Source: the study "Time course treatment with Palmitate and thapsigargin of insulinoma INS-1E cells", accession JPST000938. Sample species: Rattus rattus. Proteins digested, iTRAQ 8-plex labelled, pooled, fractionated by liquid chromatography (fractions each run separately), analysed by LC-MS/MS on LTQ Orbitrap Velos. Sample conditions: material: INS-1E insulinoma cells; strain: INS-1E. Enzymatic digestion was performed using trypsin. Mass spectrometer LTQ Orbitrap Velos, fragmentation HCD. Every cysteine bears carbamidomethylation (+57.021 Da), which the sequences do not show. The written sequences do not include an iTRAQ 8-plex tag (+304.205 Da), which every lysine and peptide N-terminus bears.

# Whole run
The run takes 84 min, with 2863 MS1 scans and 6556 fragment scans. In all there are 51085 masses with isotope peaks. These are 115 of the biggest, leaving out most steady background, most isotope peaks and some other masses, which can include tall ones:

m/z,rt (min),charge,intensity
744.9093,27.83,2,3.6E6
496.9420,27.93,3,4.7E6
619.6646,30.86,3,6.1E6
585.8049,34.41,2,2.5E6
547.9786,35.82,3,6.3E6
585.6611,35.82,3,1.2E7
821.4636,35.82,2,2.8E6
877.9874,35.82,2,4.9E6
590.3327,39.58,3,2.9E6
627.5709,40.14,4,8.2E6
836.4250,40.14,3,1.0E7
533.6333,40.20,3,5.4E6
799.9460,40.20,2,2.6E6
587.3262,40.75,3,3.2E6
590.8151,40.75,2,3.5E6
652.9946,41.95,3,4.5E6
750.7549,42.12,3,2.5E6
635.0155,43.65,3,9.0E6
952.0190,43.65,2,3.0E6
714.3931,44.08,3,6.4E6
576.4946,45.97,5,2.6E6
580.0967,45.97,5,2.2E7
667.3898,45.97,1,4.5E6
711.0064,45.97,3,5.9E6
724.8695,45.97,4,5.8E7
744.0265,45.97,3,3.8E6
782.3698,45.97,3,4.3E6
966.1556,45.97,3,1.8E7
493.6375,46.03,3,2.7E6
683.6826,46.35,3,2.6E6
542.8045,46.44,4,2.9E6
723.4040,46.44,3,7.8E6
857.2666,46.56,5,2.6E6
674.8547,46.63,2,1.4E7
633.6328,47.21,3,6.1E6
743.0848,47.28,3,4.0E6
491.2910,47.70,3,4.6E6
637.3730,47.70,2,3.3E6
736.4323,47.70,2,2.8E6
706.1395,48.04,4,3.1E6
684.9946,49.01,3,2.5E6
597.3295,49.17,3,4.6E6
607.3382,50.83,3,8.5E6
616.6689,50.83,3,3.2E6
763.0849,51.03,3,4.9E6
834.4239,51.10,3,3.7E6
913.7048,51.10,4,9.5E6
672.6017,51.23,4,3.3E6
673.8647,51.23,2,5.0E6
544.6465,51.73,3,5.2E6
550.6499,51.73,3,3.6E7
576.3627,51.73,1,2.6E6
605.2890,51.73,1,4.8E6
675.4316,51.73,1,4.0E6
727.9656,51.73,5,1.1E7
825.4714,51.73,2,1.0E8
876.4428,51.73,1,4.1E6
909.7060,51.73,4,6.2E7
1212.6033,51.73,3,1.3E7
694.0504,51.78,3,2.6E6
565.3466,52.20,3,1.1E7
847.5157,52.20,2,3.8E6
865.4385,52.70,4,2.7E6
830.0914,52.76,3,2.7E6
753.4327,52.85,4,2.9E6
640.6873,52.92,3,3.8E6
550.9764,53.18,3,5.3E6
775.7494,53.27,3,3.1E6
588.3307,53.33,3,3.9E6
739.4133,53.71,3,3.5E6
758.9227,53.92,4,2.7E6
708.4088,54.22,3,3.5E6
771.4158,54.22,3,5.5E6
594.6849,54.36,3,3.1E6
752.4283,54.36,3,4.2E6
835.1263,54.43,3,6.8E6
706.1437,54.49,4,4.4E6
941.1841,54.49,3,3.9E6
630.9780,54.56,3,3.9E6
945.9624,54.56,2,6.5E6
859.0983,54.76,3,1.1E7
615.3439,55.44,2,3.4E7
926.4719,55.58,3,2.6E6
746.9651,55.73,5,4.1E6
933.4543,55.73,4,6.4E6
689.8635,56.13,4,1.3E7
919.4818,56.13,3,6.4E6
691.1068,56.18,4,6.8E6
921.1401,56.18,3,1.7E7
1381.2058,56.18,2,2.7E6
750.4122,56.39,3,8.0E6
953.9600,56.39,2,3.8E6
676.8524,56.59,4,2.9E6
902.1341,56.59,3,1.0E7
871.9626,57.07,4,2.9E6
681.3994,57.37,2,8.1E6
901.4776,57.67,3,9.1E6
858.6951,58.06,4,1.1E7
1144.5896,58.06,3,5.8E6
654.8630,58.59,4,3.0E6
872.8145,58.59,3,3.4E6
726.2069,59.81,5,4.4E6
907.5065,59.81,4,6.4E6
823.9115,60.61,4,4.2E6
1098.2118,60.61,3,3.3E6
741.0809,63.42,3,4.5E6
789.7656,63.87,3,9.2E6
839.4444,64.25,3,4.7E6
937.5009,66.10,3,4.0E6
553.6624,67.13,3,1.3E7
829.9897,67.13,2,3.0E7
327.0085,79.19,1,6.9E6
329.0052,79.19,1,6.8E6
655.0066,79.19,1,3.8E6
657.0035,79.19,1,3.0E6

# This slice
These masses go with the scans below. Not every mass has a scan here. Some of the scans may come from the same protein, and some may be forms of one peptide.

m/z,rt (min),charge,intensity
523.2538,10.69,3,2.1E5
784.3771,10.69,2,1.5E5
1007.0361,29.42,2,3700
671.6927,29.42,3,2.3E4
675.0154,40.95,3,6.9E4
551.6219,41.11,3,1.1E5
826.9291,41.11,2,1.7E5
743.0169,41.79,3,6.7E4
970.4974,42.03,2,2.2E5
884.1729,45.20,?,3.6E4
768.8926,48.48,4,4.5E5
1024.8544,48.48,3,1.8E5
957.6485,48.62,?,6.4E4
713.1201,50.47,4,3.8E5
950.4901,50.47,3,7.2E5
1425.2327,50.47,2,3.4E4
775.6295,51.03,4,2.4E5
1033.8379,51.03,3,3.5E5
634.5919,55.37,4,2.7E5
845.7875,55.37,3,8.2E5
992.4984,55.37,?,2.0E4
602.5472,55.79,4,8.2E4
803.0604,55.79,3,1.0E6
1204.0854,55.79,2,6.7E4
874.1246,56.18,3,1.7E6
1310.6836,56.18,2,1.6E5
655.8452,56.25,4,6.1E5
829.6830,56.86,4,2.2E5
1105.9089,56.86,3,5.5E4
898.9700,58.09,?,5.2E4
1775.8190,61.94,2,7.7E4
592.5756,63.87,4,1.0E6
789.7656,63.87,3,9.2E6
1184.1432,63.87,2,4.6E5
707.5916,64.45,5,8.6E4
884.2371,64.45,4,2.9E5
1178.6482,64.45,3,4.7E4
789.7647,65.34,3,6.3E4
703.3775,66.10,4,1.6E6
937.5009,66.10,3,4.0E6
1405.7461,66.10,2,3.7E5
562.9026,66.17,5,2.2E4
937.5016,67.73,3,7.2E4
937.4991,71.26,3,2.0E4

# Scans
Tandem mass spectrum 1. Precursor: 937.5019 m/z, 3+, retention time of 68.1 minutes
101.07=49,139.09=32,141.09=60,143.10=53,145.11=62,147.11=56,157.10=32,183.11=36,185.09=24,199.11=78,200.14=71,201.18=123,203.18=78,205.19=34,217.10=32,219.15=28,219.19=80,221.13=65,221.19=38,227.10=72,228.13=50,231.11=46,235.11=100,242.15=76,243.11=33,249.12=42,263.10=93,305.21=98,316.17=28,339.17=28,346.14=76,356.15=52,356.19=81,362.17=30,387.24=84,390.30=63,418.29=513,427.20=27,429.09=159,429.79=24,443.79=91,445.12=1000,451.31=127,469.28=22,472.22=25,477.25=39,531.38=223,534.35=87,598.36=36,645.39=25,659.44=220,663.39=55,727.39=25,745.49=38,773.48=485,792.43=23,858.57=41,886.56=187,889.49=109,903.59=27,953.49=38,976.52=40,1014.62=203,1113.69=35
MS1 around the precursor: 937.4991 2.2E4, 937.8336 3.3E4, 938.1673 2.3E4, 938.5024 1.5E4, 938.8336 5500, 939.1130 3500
Assigned peaks: y1 +K at 451.31, y2 +M[Oxidation] at 598.36, y3 +E at 727.39, y5 +PE at 953.49, y5^2 at 477.25, b1 +I at 418.29, b2 +L at 531.38, b3 +Q at 659.44, b4 +N at 773.48, b5 +I at 886.56, b6 +Q at 1014.62, b7 +V at 1113.69, y2-CH4SO at 534.35, y3-CH4SO at 663.39, y4-CH4SO at 792.43, y5-CH4SO at 889.49, y6-CH4SO at 976.52, a1 at 390.30, a4 at 745.49, a5 at 858.57, int PEE at 356.15, int LQN at 356.19, int VFD at 362.17, int LQNI at 469.28, imm(Q) at 101.07, tag ion at 305.21
Candidates:
* ILQNIQVFDFTFSPEEM[Oxidation]K [99%]

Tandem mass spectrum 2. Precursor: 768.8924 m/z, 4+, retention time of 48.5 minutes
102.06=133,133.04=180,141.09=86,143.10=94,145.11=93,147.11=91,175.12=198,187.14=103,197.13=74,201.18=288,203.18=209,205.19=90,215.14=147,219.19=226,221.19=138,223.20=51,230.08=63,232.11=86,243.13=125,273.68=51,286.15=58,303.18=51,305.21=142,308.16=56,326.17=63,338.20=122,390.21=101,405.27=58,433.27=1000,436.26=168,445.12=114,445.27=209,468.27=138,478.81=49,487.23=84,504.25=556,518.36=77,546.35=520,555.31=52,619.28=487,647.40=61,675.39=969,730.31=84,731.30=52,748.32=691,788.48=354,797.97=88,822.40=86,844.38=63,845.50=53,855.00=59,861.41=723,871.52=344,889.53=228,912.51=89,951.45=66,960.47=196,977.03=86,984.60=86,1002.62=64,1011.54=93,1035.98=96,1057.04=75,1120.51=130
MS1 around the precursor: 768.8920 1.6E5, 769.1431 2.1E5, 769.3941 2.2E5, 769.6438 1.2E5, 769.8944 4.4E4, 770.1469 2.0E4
Assigned peaks: y1 +R at 175.12, y2 +Q at 303.18, y3 +S at 390.21, y4 +N at 504.25, y5 +D at 619.28, y6 +E at 748.32, y7 +L at 861.41, y8 +V at 960.47, y9 +C at 1120.51, y14^2 at 1035.98, b1 +Q at 433.27, b2 +I at 546.35, b3 +E at 675.39, b4 +I at 788.48, b5 +T at 889.53, b6 +I at 1002.62, b8^2 +CK at 797.97, b9^2 +N at 855.00, b10^2 +D at 912.51, b11^2 +E at 977.03, b12^2 +C at 1057.04, y2-NH3 at 286.15, y4-NH3 at 487.23, y6-H2O at 730.31, y6-NH3 at 731.30, y7-NH3 at 844.38, b5-H2O at 871.52, b6-H2O at 984.60, a1 at 405.27, a2 at 518.36, a3 at 647.40, int IT-CO at 187.14, int IT-H2O at 197.13, int IT at 215.14, int ND at 230.08, int IE at 243.13, int CKND at 822.40, imm(E) at 102.06, imm(C(cam)) at 133.04, tag ion at 305.21
Candidates:
* QIEITICKNDECVLEDNSQR [99%]

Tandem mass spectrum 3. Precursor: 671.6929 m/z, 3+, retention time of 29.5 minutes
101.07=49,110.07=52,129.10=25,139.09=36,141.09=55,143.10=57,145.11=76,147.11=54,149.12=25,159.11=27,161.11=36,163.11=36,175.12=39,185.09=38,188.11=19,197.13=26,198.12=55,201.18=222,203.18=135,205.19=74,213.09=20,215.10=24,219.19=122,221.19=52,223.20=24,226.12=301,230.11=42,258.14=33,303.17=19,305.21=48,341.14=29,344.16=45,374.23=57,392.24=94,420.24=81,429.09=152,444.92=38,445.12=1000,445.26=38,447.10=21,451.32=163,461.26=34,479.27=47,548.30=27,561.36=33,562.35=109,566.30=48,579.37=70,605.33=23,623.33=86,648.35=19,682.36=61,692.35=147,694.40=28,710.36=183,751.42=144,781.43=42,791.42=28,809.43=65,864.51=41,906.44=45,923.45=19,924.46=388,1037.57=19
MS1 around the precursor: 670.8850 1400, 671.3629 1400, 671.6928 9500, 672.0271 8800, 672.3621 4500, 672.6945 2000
Assigned peaks: y1 +K at 451.32, y2 +Q at 579.37, y3 +D at 694.40, y4 +G at 751.42, y5 +L at 864.51, b1 +S at 392.24, b2 +S at 479.27, b3 +S at 566.30, b4 +G at 623.33, b5 +S at 710.36, b6 +V at 809.43, b7 +D at 924.46, y2-H2O at 561.36, y2-NH3 at 562.35, b2-H2O at 461.26, b3-H2O at 548.30, b4-H2O at 605.33, b5-H2O at 692.35, b6-H2O at 791.42, b7-H2O at 906.44, a5 at 682.36, a6 at 781.43, int DPQ at 341.14, imm(Q) at 101.07, tag ion at 305.21
Candidates:
* SSSGSVDPQLGDQK [99%]

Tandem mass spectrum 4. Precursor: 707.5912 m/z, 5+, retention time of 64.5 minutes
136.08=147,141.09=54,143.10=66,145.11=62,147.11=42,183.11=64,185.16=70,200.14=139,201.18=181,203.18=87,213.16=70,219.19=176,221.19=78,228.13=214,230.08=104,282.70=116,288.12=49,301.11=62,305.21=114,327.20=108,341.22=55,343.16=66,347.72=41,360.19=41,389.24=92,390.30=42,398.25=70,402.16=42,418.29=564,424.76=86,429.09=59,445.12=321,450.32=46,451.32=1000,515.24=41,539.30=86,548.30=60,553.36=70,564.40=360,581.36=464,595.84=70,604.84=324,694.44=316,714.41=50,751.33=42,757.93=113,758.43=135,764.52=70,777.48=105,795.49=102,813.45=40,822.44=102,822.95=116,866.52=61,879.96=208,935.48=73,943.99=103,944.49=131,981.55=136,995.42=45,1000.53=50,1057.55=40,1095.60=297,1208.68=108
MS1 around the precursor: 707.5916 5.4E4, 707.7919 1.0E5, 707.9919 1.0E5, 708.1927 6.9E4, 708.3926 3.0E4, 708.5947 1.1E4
Assigned peaks: y1 +K at 451.32, y2 +I at 564.40, y2^2 at 282.70, y4 +SL at 764.52, y10^2 at 714.41, y11^2 +S at 757.93, y12^2 +E at 822.44, y13^2 +D at 879.96, y14^2 +Q at 943.99, y15^2 +L at 1000.53, y16^2 +N at 1057.55, b1 +I at 418.29, b2 +Y at 581.36, b3 +L at 694.44, b4 +T at 795.49, b5 +A at 866.52, b6 +D at 981.55, b7 +N at 1095.60, b8 +L at 1208.68, y14-NH3^2 at 935.48, b4-H2O at 777.48, a1 at 390.30, a2 at 553.36, int LV-CO at 185.16, int NL-CO at 200.14, int LV at 213.16, int NL at 228.13, int DN at 230.08, int TAD at 288.12, int ADN at 301.11, int NLV at 327.20, int LNL at 341.22, int DNL at 343.16, int TADN at 402.16, imm(Y) at 136.08, tag ion at 305.21, y11^2+i at 758.43, y12^2+i at 822.95, y14^2+i at 944.49
Candidates:
* IYLTADNLVLNLQDESFTRGSDSLIK [99%]

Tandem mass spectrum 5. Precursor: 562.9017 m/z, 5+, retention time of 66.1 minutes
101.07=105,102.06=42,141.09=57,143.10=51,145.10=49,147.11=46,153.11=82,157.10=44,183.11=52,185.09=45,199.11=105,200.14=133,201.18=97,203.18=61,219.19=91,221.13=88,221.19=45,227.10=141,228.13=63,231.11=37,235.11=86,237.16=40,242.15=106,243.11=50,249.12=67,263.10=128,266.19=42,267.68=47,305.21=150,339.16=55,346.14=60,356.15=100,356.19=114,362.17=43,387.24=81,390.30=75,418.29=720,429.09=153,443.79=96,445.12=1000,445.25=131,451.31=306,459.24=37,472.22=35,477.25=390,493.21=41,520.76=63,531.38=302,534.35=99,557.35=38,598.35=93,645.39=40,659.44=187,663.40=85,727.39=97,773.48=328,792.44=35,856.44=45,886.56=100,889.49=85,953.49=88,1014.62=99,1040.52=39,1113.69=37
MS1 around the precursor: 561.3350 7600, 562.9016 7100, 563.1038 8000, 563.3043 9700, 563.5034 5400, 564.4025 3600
Same neutral mass as scan 1, at another charge, but 2 min earlier. Shared peaks include scan 1's b5, b6, b7, y1, y2, y3, y5 and y5^2.
Assigned peaks: y1 +K at 451.31, y2 +M[Oxidation] at 598.35, y3 +E at 727.39, y4 +E at 856.44, y5 +P at 953.49, y5^2 at 477.25, y6 +S at 1040.52, y6^2 at 520.76, b1 +I at 418.29, b2 +L at 531.38, b3 +Q at 659.44, b4 +N at 773.48, b5 +I at 886.56, b6 +Q at 1014.62, b7 +V at 1113.69, y2-CH4SO at 534.35, y3-CH4SO at 663.40, y4-CH4SO at 792.44, y5-CH4SO at 889.49, y5-CH4SO^2 at 445.25, a1 at 390.30, int PEE at 356.15, int LQN at 356.19, int VFD at 362.17, imm(Q) at 101.07, imm(E) at 102.06, tag ion at 305.21
Candidates:
* ILQNIQVFDFTFSPEEM[Oxidation]K [99%]

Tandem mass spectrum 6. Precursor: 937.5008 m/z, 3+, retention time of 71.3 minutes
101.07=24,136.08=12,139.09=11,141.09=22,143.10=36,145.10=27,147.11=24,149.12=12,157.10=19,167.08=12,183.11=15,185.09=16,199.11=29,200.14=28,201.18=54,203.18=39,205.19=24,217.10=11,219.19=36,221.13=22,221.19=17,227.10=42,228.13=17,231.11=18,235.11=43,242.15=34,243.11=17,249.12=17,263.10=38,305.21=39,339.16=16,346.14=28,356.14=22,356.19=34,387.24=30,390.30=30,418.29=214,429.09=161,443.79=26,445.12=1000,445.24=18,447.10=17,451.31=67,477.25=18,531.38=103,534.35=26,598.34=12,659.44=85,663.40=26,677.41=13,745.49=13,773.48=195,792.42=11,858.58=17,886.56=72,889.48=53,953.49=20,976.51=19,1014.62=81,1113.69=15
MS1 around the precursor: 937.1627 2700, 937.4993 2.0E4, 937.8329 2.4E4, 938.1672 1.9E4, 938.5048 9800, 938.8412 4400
The same precursor as scan 1, but 3 min later. Shared peaks include that scan's b4, b5, b6, b7, y1, y2, y5 and y5^2.
Assigned peaks: y1 +K at 451.31, y2 +M[Oxidation] at 598.34, y5 +PEE at 953.49, y5^2 at 477.25, b1 +I at 418.29, b2 +L at 531.38, b3 +Q at 659.44, b4 +N at 773.48, b5 +I at 886.56, b6 +Q at 1014.62, b7 +V at 1113.69, y2-CH4SO at 534.35, y3-CH4SO at 663.40, y5-CH4SO at 889.48, y6-CH4SO at 976.51, a1 at 390.30, a4 at 745.49, int PEE at 356.14, int LQN at 356.19, imm(Q) at 101.07, tag ion at 305.21
Candidates:
* ILQNIQVFDFTFSPEEM[Oxidation]K [99%]

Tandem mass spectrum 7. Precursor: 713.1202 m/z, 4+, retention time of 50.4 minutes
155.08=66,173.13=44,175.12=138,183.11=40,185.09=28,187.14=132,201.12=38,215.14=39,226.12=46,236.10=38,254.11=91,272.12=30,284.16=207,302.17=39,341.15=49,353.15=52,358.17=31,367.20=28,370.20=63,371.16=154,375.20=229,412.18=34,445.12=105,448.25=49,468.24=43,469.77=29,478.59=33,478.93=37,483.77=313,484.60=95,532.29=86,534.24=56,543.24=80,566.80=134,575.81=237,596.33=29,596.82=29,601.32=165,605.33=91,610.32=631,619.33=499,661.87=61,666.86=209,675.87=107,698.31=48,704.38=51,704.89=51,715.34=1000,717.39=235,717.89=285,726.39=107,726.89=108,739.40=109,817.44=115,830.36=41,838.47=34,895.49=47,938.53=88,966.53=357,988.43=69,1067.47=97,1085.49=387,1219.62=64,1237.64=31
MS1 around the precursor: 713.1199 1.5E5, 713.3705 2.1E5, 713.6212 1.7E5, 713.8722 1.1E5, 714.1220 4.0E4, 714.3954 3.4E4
Assigned peaks: y1 +R at 175.12, y3 +AE at 375.20, y6 +PQD at 715.34, y6^2 at 358.17, y7 +D at 830.36, y9 +GT at 988.43, y10 +P at 1085.49, y10^2 at 543.24, b3 +RYD at 739.40, b3^2 at 370.20, b4 +V at 838.47, b5 +G at 895.49, b5^2 at 448.25, b6 +A at 966.53, b6^2 at 483.77, b7^2 +P at 532.29, b8^2 +S at 575.81, b9 +S at 1237.64, b9^2 at 619.33, b10^2 +I at 675.87, b11^2 +T at 726.39, y6-NH3 at 698.31, y10-H2O at 1067.47, y10-H2O^2 at 534.24, b8-H2O^2 at 566.80, b9-H2O at 1219.62, b9-H2O^2 at 610.32, b10-H2O^2 at 666.86, b11-H2O^2 at 717.39, b13-H2O^2 at 817.44, a6 at 938.53, int PG at 155.08, int SI-CO at 173.13, int SI-H2O at 183.11, int PS at 185.09, int IT-CO at 187.14, int SI at 201.12, int IT at 215.14, int PQ at 226.12, int DVG at 272.12, int SIT-H2O at 284.16, int SIT at 302.17, int DPQ at 341.15, int PGTD at 371.16, int PQDA at 412.18, b11-H2O^2+i at 717.89, b11^2+i at 726.89
Candidates:
* RYDVGAPSSITISLPGTDPQDAER [99%]

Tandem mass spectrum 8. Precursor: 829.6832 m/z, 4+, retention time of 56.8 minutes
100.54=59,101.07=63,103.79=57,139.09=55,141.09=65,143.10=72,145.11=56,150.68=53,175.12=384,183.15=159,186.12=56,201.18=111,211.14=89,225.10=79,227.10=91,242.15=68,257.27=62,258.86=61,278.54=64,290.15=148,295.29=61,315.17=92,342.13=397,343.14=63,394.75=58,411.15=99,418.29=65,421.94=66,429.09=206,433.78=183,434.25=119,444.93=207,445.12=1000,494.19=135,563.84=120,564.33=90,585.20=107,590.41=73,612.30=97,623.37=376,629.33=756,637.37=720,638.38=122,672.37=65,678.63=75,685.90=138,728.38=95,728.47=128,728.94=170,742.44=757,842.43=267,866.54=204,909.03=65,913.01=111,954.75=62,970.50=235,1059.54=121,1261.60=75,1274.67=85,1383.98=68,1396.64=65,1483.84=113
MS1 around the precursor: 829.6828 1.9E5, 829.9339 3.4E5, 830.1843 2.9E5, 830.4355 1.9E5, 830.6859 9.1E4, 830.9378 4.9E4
Assigned peaks: y1 +R at 175.12, y2 +D at 290.15, y5 +PLE at 629.33, y5^2 at 315.17, y6 +V at 728.38, y7 +N at 842.43, y8 +Q at 970.50, b1 +E at 434.25, b2 +K at 866.54, b2^2 at 433.78, b4^2 +PY at 563.84, b5^2 +F at 637.37, b6^2 +P at 685.90, b7 +I at 1483.84, b7^2 at 742.44, b10^2 +PED at 913.01, y5-NH3 at 612.30, int PI-CO at 183.15, int PI at 211.14, int PE at 227.10, int PED at 342.13, imm(Q) at 101.07, int PED+i at 343.14
Candidates:
* EKPYFPIPEDCTFIQNVPLEDR [99%]

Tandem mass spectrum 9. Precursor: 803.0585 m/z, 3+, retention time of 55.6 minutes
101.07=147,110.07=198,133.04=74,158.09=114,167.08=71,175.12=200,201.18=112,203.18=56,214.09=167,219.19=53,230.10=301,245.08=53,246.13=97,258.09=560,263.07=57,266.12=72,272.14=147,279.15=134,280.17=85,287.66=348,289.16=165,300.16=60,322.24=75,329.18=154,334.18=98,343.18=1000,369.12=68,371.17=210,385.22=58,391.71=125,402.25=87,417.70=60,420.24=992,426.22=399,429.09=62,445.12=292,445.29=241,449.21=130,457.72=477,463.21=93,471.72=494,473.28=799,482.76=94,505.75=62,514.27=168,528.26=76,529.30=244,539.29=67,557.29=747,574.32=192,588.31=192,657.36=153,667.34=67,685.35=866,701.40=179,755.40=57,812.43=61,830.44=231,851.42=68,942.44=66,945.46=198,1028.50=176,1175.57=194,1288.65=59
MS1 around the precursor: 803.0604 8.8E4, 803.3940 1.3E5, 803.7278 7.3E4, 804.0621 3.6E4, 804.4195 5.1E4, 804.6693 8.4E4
Assigned peaks: y1 +R at 175.12, y3 +GG at 289.16, y4 +I at 402.25, y5 +A at 473.28, y6 +D at 588.31, y7 +I at 701.40, y8 +E at 830.44, y9 +D at 945.46, b1 +D at 420.24, b2 +H at 557.29, b2^2 at 279.15, b3 +Q at 685.35, b3^2 at 343.18, b4^2 +P at 391.71, b5 +C at 942.44, b5^2 at 471.72, b6^2 +I at 528.26, y1-NH3 at 158.09, y3-NH3 at 272.14, y4-NH3 at 385.22, y8-H2O at 812.43, y10-CH4SO at 1028.50, y11-CH4SO at 1175.57, y12-CH4SO at 1288.65, b2-H2O at 539.29, b3-H2O at 667.34, b3-H2O^2 at 334.18, b5-NH3^2 at 463.21, a2 at 529.30, a3 at 657.36, int PC-CO at 230.10, int DE at 245.08, int PC at 258.09, int M[Oxidation]D at 263.07, int HQ at 266.12, int IDA at 300.16, int PCI at 371.17, imm(Q) at 101.07, imm(H) at 110.07, imm(C(cam)) at 133.04
Candidates:
* DHQPCIIFM[Oxidation]DEIDAIGGR [99%]

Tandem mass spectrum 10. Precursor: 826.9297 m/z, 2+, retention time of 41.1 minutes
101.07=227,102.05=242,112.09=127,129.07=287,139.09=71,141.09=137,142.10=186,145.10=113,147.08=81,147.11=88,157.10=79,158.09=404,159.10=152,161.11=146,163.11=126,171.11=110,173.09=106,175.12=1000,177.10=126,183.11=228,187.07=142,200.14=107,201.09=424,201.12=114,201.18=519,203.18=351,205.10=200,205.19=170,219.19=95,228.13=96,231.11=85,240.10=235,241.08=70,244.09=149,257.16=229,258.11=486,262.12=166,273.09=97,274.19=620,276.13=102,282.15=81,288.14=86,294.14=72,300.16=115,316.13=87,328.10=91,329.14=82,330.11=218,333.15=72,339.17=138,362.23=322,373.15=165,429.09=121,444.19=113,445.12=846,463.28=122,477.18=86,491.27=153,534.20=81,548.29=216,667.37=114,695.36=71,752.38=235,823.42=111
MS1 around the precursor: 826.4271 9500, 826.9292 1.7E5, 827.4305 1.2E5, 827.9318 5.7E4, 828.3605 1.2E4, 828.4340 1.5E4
Assigned peaks: y1 +R at 175.12, y2 +V at 274.19, b1 +G at 362.23, b2 +E at 491.27, b3 +G at 548.29, b4 +F at 695.36, b5 +G at 752.38, b6 +A at 823.42, y1-NH3 at 158.09, y2-NH3 at 257.16, a2 at 463.28, a4 at 667.37, int GAE-H2O at 240.10, int GAE at 258.11, int GFG at 262.12, int FGA at 276.13, int VAE-H2O at 282.15, int VAE at 300.16, int AEQ at 329.14, int GFGA at 333.15, imm(Q) at 101.07, imm(E) at 102.05, imm(R-NH3) at 112.09
Candidates:
* GEGFGAEQVAEVR [99%]

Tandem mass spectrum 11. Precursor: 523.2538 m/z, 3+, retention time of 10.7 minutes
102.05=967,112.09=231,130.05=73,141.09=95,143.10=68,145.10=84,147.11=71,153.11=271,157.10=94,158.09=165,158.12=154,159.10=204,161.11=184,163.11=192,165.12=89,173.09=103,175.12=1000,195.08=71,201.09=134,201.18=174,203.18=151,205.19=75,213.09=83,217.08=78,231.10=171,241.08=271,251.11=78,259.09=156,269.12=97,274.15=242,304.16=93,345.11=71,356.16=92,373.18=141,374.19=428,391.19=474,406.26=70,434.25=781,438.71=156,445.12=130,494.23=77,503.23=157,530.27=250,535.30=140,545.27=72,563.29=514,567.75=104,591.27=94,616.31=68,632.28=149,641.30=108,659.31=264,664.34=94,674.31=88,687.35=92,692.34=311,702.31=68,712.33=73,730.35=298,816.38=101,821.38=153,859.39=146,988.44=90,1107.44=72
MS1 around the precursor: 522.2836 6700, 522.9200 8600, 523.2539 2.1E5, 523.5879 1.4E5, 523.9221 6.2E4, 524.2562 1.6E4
Assigned peaks: y1 +R at 175.12, y2 +E at 304.16, y3 +S at 391.19, y4^2 +R at 274.15, y6^2 +AE at 374.19, y7^2 +E at 438.71, y8^2 +E at 503.23, y9^2 +E at 567.75, b1 +E at 434.25, b2 +E at 563.29, b3 +E at 692.34, b4 +E at 821.38, y1-NH3 at 158.09, y3-H2O at 373.18, y4-NH3 at 530.27, y5-NH3 at 659.31, y6-NH3 at 730.35, y7-NH3 at 859.39, y8-NH3 at 988.44, y8-H2O^2 at 494.23, a1 at 406.26, a2 at 535.30, a3 at 664.34, int EA-CO at 173.09, int EA at 201.09, int SE at 217.08, int EE-CO at 231.10, int EE-H2O at 241.08, int EE at 259.09, imm(E) at 102.05, imm(R-NH3) at 112.09
Candidates:
* EEEEAERSER [99%]

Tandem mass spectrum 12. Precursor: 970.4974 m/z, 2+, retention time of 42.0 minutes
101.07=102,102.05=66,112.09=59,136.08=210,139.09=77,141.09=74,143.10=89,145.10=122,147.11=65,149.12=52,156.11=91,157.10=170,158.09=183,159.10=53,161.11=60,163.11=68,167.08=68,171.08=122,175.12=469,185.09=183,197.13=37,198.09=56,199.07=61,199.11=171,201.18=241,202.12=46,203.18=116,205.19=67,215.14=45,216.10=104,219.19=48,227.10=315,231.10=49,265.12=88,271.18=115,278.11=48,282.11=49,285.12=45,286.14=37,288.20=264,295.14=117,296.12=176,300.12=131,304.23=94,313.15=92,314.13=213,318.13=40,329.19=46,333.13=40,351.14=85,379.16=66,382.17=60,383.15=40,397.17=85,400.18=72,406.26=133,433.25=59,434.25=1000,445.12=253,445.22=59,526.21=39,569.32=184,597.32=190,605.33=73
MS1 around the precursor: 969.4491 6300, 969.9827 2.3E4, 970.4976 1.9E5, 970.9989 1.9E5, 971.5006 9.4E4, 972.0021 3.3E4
Assigned peaks: y1 +R at 175.12, y2 +L at 288.20, y5 +STE at 605.33, b1 +E at 434.25, b2 +Y at 597.32, y1-NH3 at 158.09, y2-NH3 at 271.18, a1 at 406.26, a2 at 569.32, int PSQ-H2O at 295.14, int SPE-H2O at 296.12, int EST-H2O at 300.12, int PSQ at 313.15, int SPE at 314.13, int EST at 318.13, int PSQS at 400.18, imm(Q) at 101.07, imm(E) at 102.05, imm(R-NH3) at 112.09, imm(Y) at 136.08
Candidates:
* EYLPSQSPESTELR [90%]

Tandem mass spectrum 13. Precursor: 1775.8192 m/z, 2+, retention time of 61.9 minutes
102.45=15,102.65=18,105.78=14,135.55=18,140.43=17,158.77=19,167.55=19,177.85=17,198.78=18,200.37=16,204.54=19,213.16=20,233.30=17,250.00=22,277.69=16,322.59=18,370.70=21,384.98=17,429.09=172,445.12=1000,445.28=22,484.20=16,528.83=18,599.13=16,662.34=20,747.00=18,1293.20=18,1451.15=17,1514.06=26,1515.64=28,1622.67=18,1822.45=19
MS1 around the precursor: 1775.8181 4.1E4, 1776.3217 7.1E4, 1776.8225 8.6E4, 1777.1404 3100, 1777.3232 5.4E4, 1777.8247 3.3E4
Assigned peaks: nothing assigned
Candidates: unidentified

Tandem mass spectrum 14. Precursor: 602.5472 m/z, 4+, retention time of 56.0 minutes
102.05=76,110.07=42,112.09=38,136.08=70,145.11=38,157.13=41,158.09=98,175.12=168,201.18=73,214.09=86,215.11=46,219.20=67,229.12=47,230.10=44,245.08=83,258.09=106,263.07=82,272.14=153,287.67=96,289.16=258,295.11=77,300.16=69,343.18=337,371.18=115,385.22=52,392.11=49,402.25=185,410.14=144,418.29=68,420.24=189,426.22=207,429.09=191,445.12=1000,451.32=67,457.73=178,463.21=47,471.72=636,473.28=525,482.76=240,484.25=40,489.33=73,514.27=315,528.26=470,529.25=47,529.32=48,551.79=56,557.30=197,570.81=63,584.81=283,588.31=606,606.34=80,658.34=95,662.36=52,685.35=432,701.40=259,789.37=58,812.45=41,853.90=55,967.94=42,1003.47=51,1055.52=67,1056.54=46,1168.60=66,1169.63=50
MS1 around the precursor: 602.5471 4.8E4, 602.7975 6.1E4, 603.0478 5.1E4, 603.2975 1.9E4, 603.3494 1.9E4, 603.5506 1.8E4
Same neutral mass as scan 9, at another charge and at about the same time. The peaks in common include scan 9's b5^2, b6^2, y1, y3, y4, y5, y6 and y7.
Assigned peaks: y1 +R at 175.12, y3 +GG at 289.16, y4 +I at 402.25, y5 +A at 473.28, y6 +D at 588.31, y7 +I at 701.40, b1 +D at 420.24, b2 +H at 557.30, b3 +Q at 685.35, b3^2 at 343.18, b5^2 +PC at 471.72, b6 +I at 1055.52, b6^2 at 528.26, b7 +I at 1168.60, b7^2 at 584.81, b8^2 +F at 658.34, b10^2 +M[Oxidation]D at 789.37, b11^2 +E at 853.90, b13^2 +ID at 967.94, b14^2 +A at 1003.47, y1-NH3 at 158.09, y2-NH3 at 215.11, y3-NH3 at 272.14, y4-NH3 at 385.22, b5-NH3^2 at 463.21, int ID at 229.12, int PC-CO at 230.10, int DE at 245.08, int PC at 258.09, int M[Oxidation]D at 263.07, int FM[Oxidation] at 295.11, int IDA at 300.16, int PCI at 371.18, int M[Oxidation]DE at 392.11, int FM[Oxidation]D at 410.14, int PCII at 484.25, imm(E) at 102.05, imm(H) at 110.07, imm(R-NH3) at 112.09, b6+i at 1056.54
Candidates:
* DHQPCIIFM[Oxidation]DEIDAIGGR [99%]

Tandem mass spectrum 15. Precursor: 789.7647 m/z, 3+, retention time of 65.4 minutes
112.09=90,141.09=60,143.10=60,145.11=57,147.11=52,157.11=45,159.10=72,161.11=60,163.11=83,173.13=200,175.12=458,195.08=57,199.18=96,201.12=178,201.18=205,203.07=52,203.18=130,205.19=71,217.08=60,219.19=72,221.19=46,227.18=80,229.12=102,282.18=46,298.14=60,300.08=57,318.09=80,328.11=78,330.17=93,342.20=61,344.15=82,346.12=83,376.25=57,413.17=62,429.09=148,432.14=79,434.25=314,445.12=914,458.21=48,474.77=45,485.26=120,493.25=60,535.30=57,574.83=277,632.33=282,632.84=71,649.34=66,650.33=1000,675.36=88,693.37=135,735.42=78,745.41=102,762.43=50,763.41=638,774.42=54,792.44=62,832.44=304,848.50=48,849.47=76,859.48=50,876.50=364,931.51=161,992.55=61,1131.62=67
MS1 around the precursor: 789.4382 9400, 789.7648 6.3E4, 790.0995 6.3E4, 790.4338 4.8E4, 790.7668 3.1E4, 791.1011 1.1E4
Assigned peaks: y1 +R at 175.12, y5 at 649.34, y6 +L at 762.43, y7 +S at 849.47, y8^2 +V at 474.77, y10^2 +SL at 574.83, y11^2 +D at 632.33, y15^2 at 859.48, b1 +E at 434.25, b2 +T at 535.30, b3 +D at 650.33, b4 +L at 763.41, b5 +L at 876.50, y1-H2O at 157.11, y4-NH3 at 485.26, y7-NH3 at 832.44, y8-NH3 at 931.51, y10-NH3 at 1131.62, b4-H2O at 745.41, a4 at 735.42, a5 at 848.50, int SL-CO at 173.13, int LL-CO at 199.18, int SL at 201.12, int DS at 203.07, int TD at 217.08, int LL at 227.18, int DL at 229.12, int DDS-H2O at 300.08, int DDS at 318.09, int TDL at 330.17, int DLL at 342.20, int LDD at 344.15, imm(R-NH3) at 112.09, y11^2+i at 632.84
Candidates:
* ETDLLLDDSLVSLFGNRR [99%]

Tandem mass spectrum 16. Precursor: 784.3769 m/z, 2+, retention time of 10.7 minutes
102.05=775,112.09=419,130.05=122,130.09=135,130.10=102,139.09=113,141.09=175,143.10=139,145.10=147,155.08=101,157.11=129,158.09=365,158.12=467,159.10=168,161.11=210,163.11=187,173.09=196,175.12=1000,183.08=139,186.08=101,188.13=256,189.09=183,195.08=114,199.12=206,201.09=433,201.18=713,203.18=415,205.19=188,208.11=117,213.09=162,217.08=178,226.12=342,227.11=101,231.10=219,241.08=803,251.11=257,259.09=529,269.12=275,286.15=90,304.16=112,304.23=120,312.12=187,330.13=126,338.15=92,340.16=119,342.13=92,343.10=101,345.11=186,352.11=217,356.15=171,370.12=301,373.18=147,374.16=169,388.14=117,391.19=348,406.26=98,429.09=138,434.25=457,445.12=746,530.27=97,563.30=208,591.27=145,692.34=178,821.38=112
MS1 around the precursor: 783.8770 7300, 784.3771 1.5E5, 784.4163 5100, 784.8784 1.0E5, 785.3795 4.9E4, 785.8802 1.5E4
The same neutral mass as scan 11, at another charge and at about the same time. Recurring here: scan 11's b1, b2, b3, b4, y1, y2 and y3.
Assigned peaks: y1 +R at 175.12, y2 +E at 304.16, y3 +S at 391.19, b1 +E at 434.25, b2 +E at 563.30, b3 +E at 692.34, b4 +E at 821.38, y1-H2O at 157.11, y1-NH3 at 158.09, y2-H2O at 286.15, y3-H2O at 373.18, y3-NH3 at 374.16, y4-NH3 at 530.27, a1 at 406.26, int EEA-H2O at 312.12, int EEA at 330.13, int EEE-H2O at 370.12, int EEE at 388.14, imm(E) at 102.05, imm(R-NH3) at 112.09
Candidates:
* EEEEAERSER [99%]

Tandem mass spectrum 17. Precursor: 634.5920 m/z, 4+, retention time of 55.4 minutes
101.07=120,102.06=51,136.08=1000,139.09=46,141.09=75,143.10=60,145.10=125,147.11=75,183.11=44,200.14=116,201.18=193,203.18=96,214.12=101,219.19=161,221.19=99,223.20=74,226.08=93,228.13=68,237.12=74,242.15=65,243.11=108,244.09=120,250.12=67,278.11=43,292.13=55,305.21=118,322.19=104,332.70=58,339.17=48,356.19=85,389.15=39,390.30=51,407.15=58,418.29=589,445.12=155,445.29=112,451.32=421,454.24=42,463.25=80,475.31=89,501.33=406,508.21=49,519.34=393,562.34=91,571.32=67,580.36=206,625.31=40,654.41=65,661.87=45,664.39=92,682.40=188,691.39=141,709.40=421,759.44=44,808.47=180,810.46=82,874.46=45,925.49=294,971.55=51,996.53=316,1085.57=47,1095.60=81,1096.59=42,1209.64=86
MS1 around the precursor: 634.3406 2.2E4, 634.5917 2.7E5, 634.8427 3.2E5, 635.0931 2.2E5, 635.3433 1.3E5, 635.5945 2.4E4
Assigned peaks: y1 +K at 451.32, y2 +E at 580.36, y3 +E at 709.40, y4 +V at 808.47, y6 +NY at 1085.57, b1 +L at 418.29, b2 +T at 519.34, b3 +Y at 682.40, b4 +Q at 810.46, b5 +D at 925.49, b6 +A at 996.53, b7 +V at 1095.60, b8 +N at 1209.64, y2-H2O at 562.34, y3-H2O at 691.39, b2-H2O at 501.33, b3-H2O at 664.39, a1 at 390.30, a3 at 654.41, int NL-CO at 200.14, int VN at 214.12, int NL at 228.13, int LQ at 242.15, int QN at 243.11, int QD at 244.09, int NY-CO at 250.12, int NY at 278.11, int YQ at 292.13, int NLQ at 356.19, int YQD at 407.15, int TYQD at 508.21, imm(Q) at 101.07, imm(E) at 102.06, imm(Y) at 136.08, tag ion at 305.21, b7+i at 1096.59
Candidates:
* LTYQDAVNLQNYVEEK [99%]

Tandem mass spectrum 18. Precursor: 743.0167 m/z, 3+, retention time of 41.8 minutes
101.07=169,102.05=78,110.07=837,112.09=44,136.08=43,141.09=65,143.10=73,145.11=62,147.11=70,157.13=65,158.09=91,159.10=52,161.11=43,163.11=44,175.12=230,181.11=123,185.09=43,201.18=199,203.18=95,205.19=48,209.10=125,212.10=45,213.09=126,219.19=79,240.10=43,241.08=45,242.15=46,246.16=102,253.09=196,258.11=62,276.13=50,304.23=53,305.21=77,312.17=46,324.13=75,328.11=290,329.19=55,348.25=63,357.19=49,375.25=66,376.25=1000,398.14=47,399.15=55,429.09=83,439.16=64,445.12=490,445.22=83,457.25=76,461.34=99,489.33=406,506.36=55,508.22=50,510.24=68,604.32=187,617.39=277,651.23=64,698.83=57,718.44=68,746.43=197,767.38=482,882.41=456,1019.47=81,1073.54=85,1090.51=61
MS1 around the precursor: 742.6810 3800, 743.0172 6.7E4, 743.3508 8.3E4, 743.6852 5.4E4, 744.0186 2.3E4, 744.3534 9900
Assigned peaks: y1 +R at 175.12, y2 +A at 246.16, b1 +A at 376.25, b2 +I at 489.33, b3 +Q at 617.39, b4 +E at 746.43, b7 +PDD at 1073.54, b10^2 +AHD at 698.83, y1-NH3 at 158.09, y3-CH4SO at 329.19, y4-CH4SO at 457.25, y5-CH4SO at 604.32, y6-CH4SO at 767.38, y7-CH4SO at 882.41, y8-CH4SO at 1019.47, y9-CH4SO at 1090.51, a1 at 348.25, a2 at 461.34, a4 at 718.44, int DAH at 324.13, int PDD at 328.11, int PDDA at 399.15, int DDAH at 439.16, int PDDAHD at 651.23, imm(Q) at 101.07, imm(E) at 102.05, imm(H) at 110.07, imm(R-NH3) at 112.09, imm(Y) at 136.08, tag ion at 305.21
Candidates:
* AIQEPDDAHDYFQM[Oxidation]AR [99%]

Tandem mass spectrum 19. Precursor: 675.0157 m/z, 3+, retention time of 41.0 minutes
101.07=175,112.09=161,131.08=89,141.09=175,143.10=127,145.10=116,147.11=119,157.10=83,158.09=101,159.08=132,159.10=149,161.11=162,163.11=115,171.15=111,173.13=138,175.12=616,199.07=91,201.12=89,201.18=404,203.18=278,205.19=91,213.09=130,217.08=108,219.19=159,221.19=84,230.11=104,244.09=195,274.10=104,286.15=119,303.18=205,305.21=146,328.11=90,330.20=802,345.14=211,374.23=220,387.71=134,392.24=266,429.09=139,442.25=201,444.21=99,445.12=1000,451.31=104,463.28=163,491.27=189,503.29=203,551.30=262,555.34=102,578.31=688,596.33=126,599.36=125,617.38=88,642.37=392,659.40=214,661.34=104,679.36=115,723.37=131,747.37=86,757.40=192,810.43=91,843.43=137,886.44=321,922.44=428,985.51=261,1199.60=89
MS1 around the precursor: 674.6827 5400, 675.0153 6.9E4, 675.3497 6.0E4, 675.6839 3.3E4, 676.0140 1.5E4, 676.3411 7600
Assigned peaks: y1 +R at 175.12, y2 +Q at 303.18, y5 +SLR at 659.40, y5^2 at 330.20, y6^2 +D at 387.71, y9^2 +VVE at 551.30, y12^2 +TQD at 723.37, b1 +S at 392.24, b2 +A at 463.28, b3 +D at 578.31, b4 +T at 679.36, b6 +QD at 922.44, y1-NH3 at 158.09, y2-NH3 at 286.15, y3-NH3 at 442.25, y4-NH3 at 555.34, y5-NH3 at 642.37, y6-NH3 at 757.40, y7-NH3 at 886.44, y8-NH3 at 985.51, y10-NH3 at 1199.60, b4-H2O at 661.34, int SL-CO at 173.13, int DT-H2O at 199.07, int SL at 201.12, int DT at 217.08, int TQ at 230.11, int QD at 244.09, int DTQ at 345.14, int TQDV at 444.21, imm(Q) at 101.07, imm(R-NH3) at 112.09, tag ion at 305.21
Candidates:
* SADTQDVVEDSLRQR [99%]

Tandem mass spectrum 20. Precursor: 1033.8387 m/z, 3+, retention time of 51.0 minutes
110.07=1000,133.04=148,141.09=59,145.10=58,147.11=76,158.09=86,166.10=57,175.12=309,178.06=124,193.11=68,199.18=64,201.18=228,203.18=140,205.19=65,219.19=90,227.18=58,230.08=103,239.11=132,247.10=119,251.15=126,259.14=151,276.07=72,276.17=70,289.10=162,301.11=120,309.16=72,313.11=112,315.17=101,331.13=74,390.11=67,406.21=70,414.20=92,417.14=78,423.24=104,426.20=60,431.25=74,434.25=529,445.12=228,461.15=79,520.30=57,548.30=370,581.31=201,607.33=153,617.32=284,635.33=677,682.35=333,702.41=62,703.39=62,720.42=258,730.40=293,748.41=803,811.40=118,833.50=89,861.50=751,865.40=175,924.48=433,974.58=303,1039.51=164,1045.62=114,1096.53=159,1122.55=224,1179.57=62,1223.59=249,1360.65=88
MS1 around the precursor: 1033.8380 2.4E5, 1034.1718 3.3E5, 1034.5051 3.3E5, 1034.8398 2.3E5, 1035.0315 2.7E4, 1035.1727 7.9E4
Assigned peaks: y1 +R at 175.12, y2 +T at 276.17, y3 +F at 423.24, y5 +GT at 581.31, y6 +T at 682.35, y7 +E at 811.40, y8 +L at 924.48, y9 +D at 1039.51, b1 +E at 434.25, b2 +N at 548.30, b3 +S at 635.33, b4 +L at 748.41, b5 +I at 861.50, b6 +L at 974.58, b7 +A at 1045.62, y1-NH3 at 158.09, y2-NH3 at 259.14, y10-CH4SO at 1122.55, y11-CH4SO at 1223.59, y12-CH4SO at 1360.65, b3-H2O at 617.32, b4-H2O at 730.40, a2 at 520.30, a3 at 607.33, a4 at 720.42, a5 at 833.50, int LI-CO at 199.18, int LI at 227.18, int GGD at 230.08, int HT at 239.11, int LH at 251.15, int DC at 276.07, int CQ at 289.10, int AGGD at 301.11, int NSL at 315.17, int GGDC at 390.11, int GDCQ at 461.15, imm(H) at 110.07, imm(C(cam)) at 133.04
Candidates:
* ENSLILAGGDCQLHTM[Oxidation]DLETGTFTR [99%]

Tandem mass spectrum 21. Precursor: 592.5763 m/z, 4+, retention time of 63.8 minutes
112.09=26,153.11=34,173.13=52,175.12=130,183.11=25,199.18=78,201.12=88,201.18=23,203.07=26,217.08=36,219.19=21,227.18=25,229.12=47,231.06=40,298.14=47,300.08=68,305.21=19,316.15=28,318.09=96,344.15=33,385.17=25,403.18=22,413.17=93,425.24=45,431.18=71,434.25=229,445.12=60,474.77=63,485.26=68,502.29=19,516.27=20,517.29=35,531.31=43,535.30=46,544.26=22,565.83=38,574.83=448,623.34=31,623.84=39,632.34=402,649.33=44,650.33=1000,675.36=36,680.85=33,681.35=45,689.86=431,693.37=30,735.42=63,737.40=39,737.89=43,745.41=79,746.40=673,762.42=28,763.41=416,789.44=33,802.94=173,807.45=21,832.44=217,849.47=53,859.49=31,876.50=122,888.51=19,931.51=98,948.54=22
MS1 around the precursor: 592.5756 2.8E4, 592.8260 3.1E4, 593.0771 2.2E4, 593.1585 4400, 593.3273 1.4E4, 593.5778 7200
The same neutral mass as scan 15, in a different charge state, but 2 min earlier. Shared peaks include scan 15's b4, b5, y1, y7, y8^2, y10^2, y11^2 and y15^2.
Assigned peaks: y1 +R at 175.12, y4 +GNR at 502.29, y7 +SLF at 849.47, y7^2 at 425.24, y8 +V at 948.54, y8^2 at 474.77, y9^2 +L at 531.31, y10^2 +S at 574.83, y11^2 +D at 632.34, y12^2 +D at 689.86, y13^2 +L at 746.40, y14^2 +L at 802.94, y15^2 +L at 859.49, b1 +E at 434.25, b2 +T at 535.30, b3 +D at 650.33, b4 +L at 763.41, b5 +L at 876.50, y4-NH3 at 485.26, y7-NH3 at 832.44, y8-NH3 at 931.51, y10-H2O^2 at 565.83, y11-H2O^2 at 623.34, y11-NH3^2 at 623.84, y12-H2O^2 at 680.85, y12-NH3^2 at 681.35, y13-H2O^2 at 737.40, y13-NH3^2 at 737.89, b2-H2O at 517.29, b4-H2O at 745.41, a4 at 735.42, int SL-CO at 173.13, int SL-H2O at 183.11, int LL-CO at 199.18, int SL at 201.12, int DS at 203.07, int TD at 217.08, int LL at 227.18, int DL at 229.12, int DD at 231.06, int DSL-H2O at 298.14, int DDS-H2O at 300.08, int DSL at 316.15, int DDS at 318.09, int LDD at 344.15, int LDDS at 431.18, imm(R-NH3) at 112.09, tag ion at 305.21
Candidates:
* ETDLLLDDSLVSLFGNRR [99%]

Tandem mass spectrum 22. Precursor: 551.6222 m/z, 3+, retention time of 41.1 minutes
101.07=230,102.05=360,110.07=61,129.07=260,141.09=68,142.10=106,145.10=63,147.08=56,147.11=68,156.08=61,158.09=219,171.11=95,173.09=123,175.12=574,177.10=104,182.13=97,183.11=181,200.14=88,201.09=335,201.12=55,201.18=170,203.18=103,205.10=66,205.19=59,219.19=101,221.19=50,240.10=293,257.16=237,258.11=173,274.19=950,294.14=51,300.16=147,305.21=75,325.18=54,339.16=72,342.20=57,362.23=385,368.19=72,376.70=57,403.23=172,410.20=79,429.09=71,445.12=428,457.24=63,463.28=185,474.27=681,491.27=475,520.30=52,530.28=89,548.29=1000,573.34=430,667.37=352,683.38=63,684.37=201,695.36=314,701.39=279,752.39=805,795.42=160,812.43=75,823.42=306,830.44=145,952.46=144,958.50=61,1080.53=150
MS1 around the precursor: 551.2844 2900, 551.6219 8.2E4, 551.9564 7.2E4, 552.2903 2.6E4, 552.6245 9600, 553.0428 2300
The same neutral mass as scan 10, at another charge and at about the same time. The peaks in common include scan 10's b1, b2, b3, b4, b5, b6, y1 and y2.
Assigned peaks: y1 +R at 175.12, y2 +V at 274.19, y3 +E at 403.23, y4 +A at 474.27, y5 +V at 573.34, y6 +Q at 701.39, y7 +E at 830.44, y9 +GA at 958.50, b1 +G at 362.23, b2 +E at 491.27, b3 +G at 548.29, b4 +F at 695.36, b5 +G at 752.39, b6 +A at 823.42, b7 +E at 952.46, b8 +Q at 1080.53, y1-NH3 at 158.09, y2-NH3 at 257.16, y4-NH3 at 457.24, y6-H2O at 683.38, y6-NH3 at 684.37, y6-H2O^2 at 342.20, y7-H2O at 812.43, b3-H2O at 530.28, a2 at 463.28, a3 at 520.30, a4 at 667.37, a6 at 795.42, int GA at 129.07, int VA at 171.11, int AE-CO at 173.09, int GF-CO at 177.10, int AE at 201.09, int GF at 205.10, int EQ-H2O at 240.10, int EQ at 258.11, int VAE at 300.16, imm(Q) at 101.07, imm(E) at 102.05, tag ion at 305.21
Candidates:
* GEGFGAEQVAEVR [99%]

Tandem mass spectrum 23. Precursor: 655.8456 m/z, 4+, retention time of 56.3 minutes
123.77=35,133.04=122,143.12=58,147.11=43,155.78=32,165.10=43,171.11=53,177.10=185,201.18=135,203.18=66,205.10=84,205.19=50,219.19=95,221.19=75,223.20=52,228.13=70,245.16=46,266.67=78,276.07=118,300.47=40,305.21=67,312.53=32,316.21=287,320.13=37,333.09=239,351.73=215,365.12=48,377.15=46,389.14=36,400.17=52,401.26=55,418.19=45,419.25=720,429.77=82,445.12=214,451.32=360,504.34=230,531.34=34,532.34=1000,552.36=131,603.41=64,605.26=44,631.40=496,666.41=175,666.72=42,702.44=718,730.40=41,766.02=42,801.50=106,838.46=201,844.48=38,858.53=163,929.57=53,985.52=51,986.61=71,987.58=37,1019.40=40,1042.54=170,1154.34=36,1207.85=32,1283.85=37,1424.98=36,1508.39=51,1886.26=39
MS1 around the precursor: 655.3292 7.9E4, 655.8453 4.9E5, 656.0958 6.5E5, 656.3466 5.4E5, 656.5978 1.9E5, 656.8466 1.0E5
Assigned peaks: y1 +K at 451.32, y2 +T at 552.36, y3 +N at 666.41, y5 +GD at 838.46, y6 +F at 985.52, y7 +G at 1042.54, b1 +N at 419.25, b2 +I at 532.34, b3 +V at 631.40, b4 +A at 702.44, b5 +V at 801.50, b6 +G at 858.53, b7 +A at 929.57, a2 at 504.34, a3 at 603.41, int VA-CO at 143.12, int VA at 171.11, int GF-CO at 177.10, int GF at 205.10, int AVG at 228.13, int CD at 276.07, int CDG at 333.09, int GFC at 365.12, imm(C(cam)) at 133.04, tag ion at 305.21
Candidates:
* NIVAVGAGFCDGLGFGDNTK [99%]

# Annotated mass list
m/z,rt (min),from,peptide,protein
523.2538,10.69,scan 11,EEEEAERSER,Ubr5
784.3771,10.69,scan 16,EEEEAERSER,Ubr5
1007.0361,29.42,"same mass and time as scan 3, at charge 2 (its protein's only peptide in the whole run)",SSSGSVDPQLGDQK,Cacna1h (rests on one peptide)
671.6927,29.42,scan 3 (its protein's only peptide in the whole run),SSSGSVDPQLGDQK,Cacna1h (rests on one peptide)
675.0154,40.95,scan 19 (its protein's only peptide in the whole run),SADTQDVVEDSLRQR,Tmx4 (rests on one peptide)
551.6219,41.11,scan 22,GEGFGAEQVAEVR,Syne2
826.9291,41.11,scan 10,GEGFGAEQVAEVR,Syne2
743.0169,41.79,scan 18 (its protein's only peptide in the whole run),AIQEPDDAHDYFQM[Oxidation]AR,Ttk (rests on one peptide)
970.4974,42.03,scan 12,EYLPSQSPESTELR,Syne2
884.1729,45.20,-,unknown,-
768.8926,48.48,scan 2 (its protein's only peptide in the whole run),QIEITICKNDECVLEDNSQR,Macf1 (rests on one peptide)
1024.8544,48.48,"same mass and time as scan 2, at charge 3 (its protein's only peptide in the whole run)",QIEITICKNDECVLEDNSQR,Macf1 (rests on one peptide)
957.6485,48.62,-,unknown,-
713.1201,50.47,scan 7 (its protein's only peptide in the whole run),RYDVGAPSSITISLPGTDPQDAER,Tmem115 (rests on one peptide)
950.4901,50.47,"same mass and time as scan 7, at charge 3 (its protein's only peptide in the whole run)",RYDVGAPSSITISLPGTDPQDAER,Tmem115 (rests on one peptide)
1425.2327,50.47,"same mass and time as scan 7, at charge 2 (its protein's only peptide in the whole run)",RYDVGAPSSITISLPGTDPQDAER,Tmem115 (rests on one peptide)
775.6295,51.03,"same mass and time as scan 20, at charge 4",ENSLILAGGDCQLHTM[Oxidation]DLETGTFTR,Thoc6
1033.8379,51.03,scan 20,ENSLILAGGDCQLHTM[Oxidation]DLETGTFTR,Thoc6
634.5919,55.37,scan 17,LTYQDAVNLQNYVEEK,Ubr5
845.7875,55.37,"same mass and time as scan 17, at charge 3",LTYQDAVNLQNYVEEK,Ubr5
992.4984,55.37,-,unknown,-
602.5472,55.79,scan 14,DHQPCIIFM[Oxidation]DEIDAIGGR,Psmc6
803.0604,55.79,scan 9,DHQPCIIFM[Oxidation]DEIDAIGGR,Psmc6
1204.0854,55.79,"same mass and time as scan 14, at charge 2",DHQPCIIFM[Oxidation]DEIDAIGGR,Psmc6
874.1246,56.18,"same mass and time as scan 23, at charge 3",NIVAVGAGFCDGLGFGDNTK,Gpd1
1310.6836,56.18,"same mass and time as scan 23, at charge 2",NIVAVGAGFCDGLGFGDNTK,Gpd1
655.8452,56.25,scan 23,NIVAVGAGFCDGLGFGDNTK,Gpd1
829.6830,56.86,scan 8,EKPYFPIPEDCTFIQNVPLEDR,Hnrnpu
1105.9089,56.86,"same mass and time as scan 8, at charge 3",EKPYFPIPEDCTFIQNVPLEDR,Hnrnpu
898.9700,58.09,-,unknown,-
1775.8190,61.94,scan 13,unknown,-
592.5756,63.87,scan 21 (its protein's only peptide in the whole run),ETDLLLDDSLVSLFGNRR,Prdx5 (rests on one peptide)
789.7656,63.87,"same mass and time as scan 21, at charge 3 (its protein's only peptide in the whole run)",ETDLLLDDSLVSLFGNRR,Prdx5 (rests on one peptide)
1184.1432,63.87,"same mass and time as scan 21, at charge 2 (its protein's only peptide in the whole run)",ETDLLLDDSLVSLFGNRR,Prdx5 (rests on one peptide)
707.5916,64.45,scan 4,IYLTADNLVLNLQDESFTRGSDSLIK,Phb2
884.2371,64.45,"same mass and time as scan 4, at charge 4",IYLTADNLVLNLQDESFTRGSDSLIK,Phb2
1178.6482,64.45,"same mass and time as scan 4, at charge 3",IYLTADNLVLNLQDESFTRGSDSLIK,Phb2
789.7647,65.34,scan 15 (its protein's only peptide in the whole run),ETDLLLDDSLVSLFGNRR,Prdx5 (rests on one peptide)
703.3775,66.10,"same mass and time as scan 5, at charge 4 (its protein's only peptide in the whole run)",ILQNIQVFDFTFSPEEM[Oxidation]K,Akr1a1 (rests on one peptide)
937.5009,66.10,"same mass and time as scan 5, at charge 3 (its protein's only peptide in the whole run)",ILQNIQVFDFTFSPEEM[Oxidation]K,Akr1a1 (rests on one peptide)
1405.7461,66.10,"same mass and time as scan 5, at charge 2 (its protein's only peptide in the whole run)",ILQNIQVFDFTFSPEEM[Oxidation]K,Akr1a1 (rests on one peptide)
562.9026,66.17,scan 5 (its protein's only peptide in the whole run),ILQNIQVFDFTFSPEEM[Oxidation]K,Akr1a1 (rests on one peptide)
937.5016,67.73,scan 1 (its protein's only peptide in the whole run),ILQNIQVFDFTFSPEEM[Oxidation]K,Akr1a1 (rests on one peptide)
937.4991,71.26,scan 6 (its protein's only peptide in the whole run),ILQNIQVFDFTFSPEEM[Oxidation]K,Akr1a1 (rests on one peptide)

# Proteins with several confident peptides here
- Scans 10, 12 and 22: 2 peptides of Nesprin-2 (Syne2, A0A8I5ZNW6, Rattus norvegicus). These scans cover residues 4806-4818 and 6639-6652 of its 6900 residues.
- Scans 11, 16 and 17: 2 peptides of E3 ubiquitin-protein ligase UBR5 (Ubr5, Q62671, Rattus norvegicus). These scans cover residues 929-938 and 1808-1823 of its 2788 residues.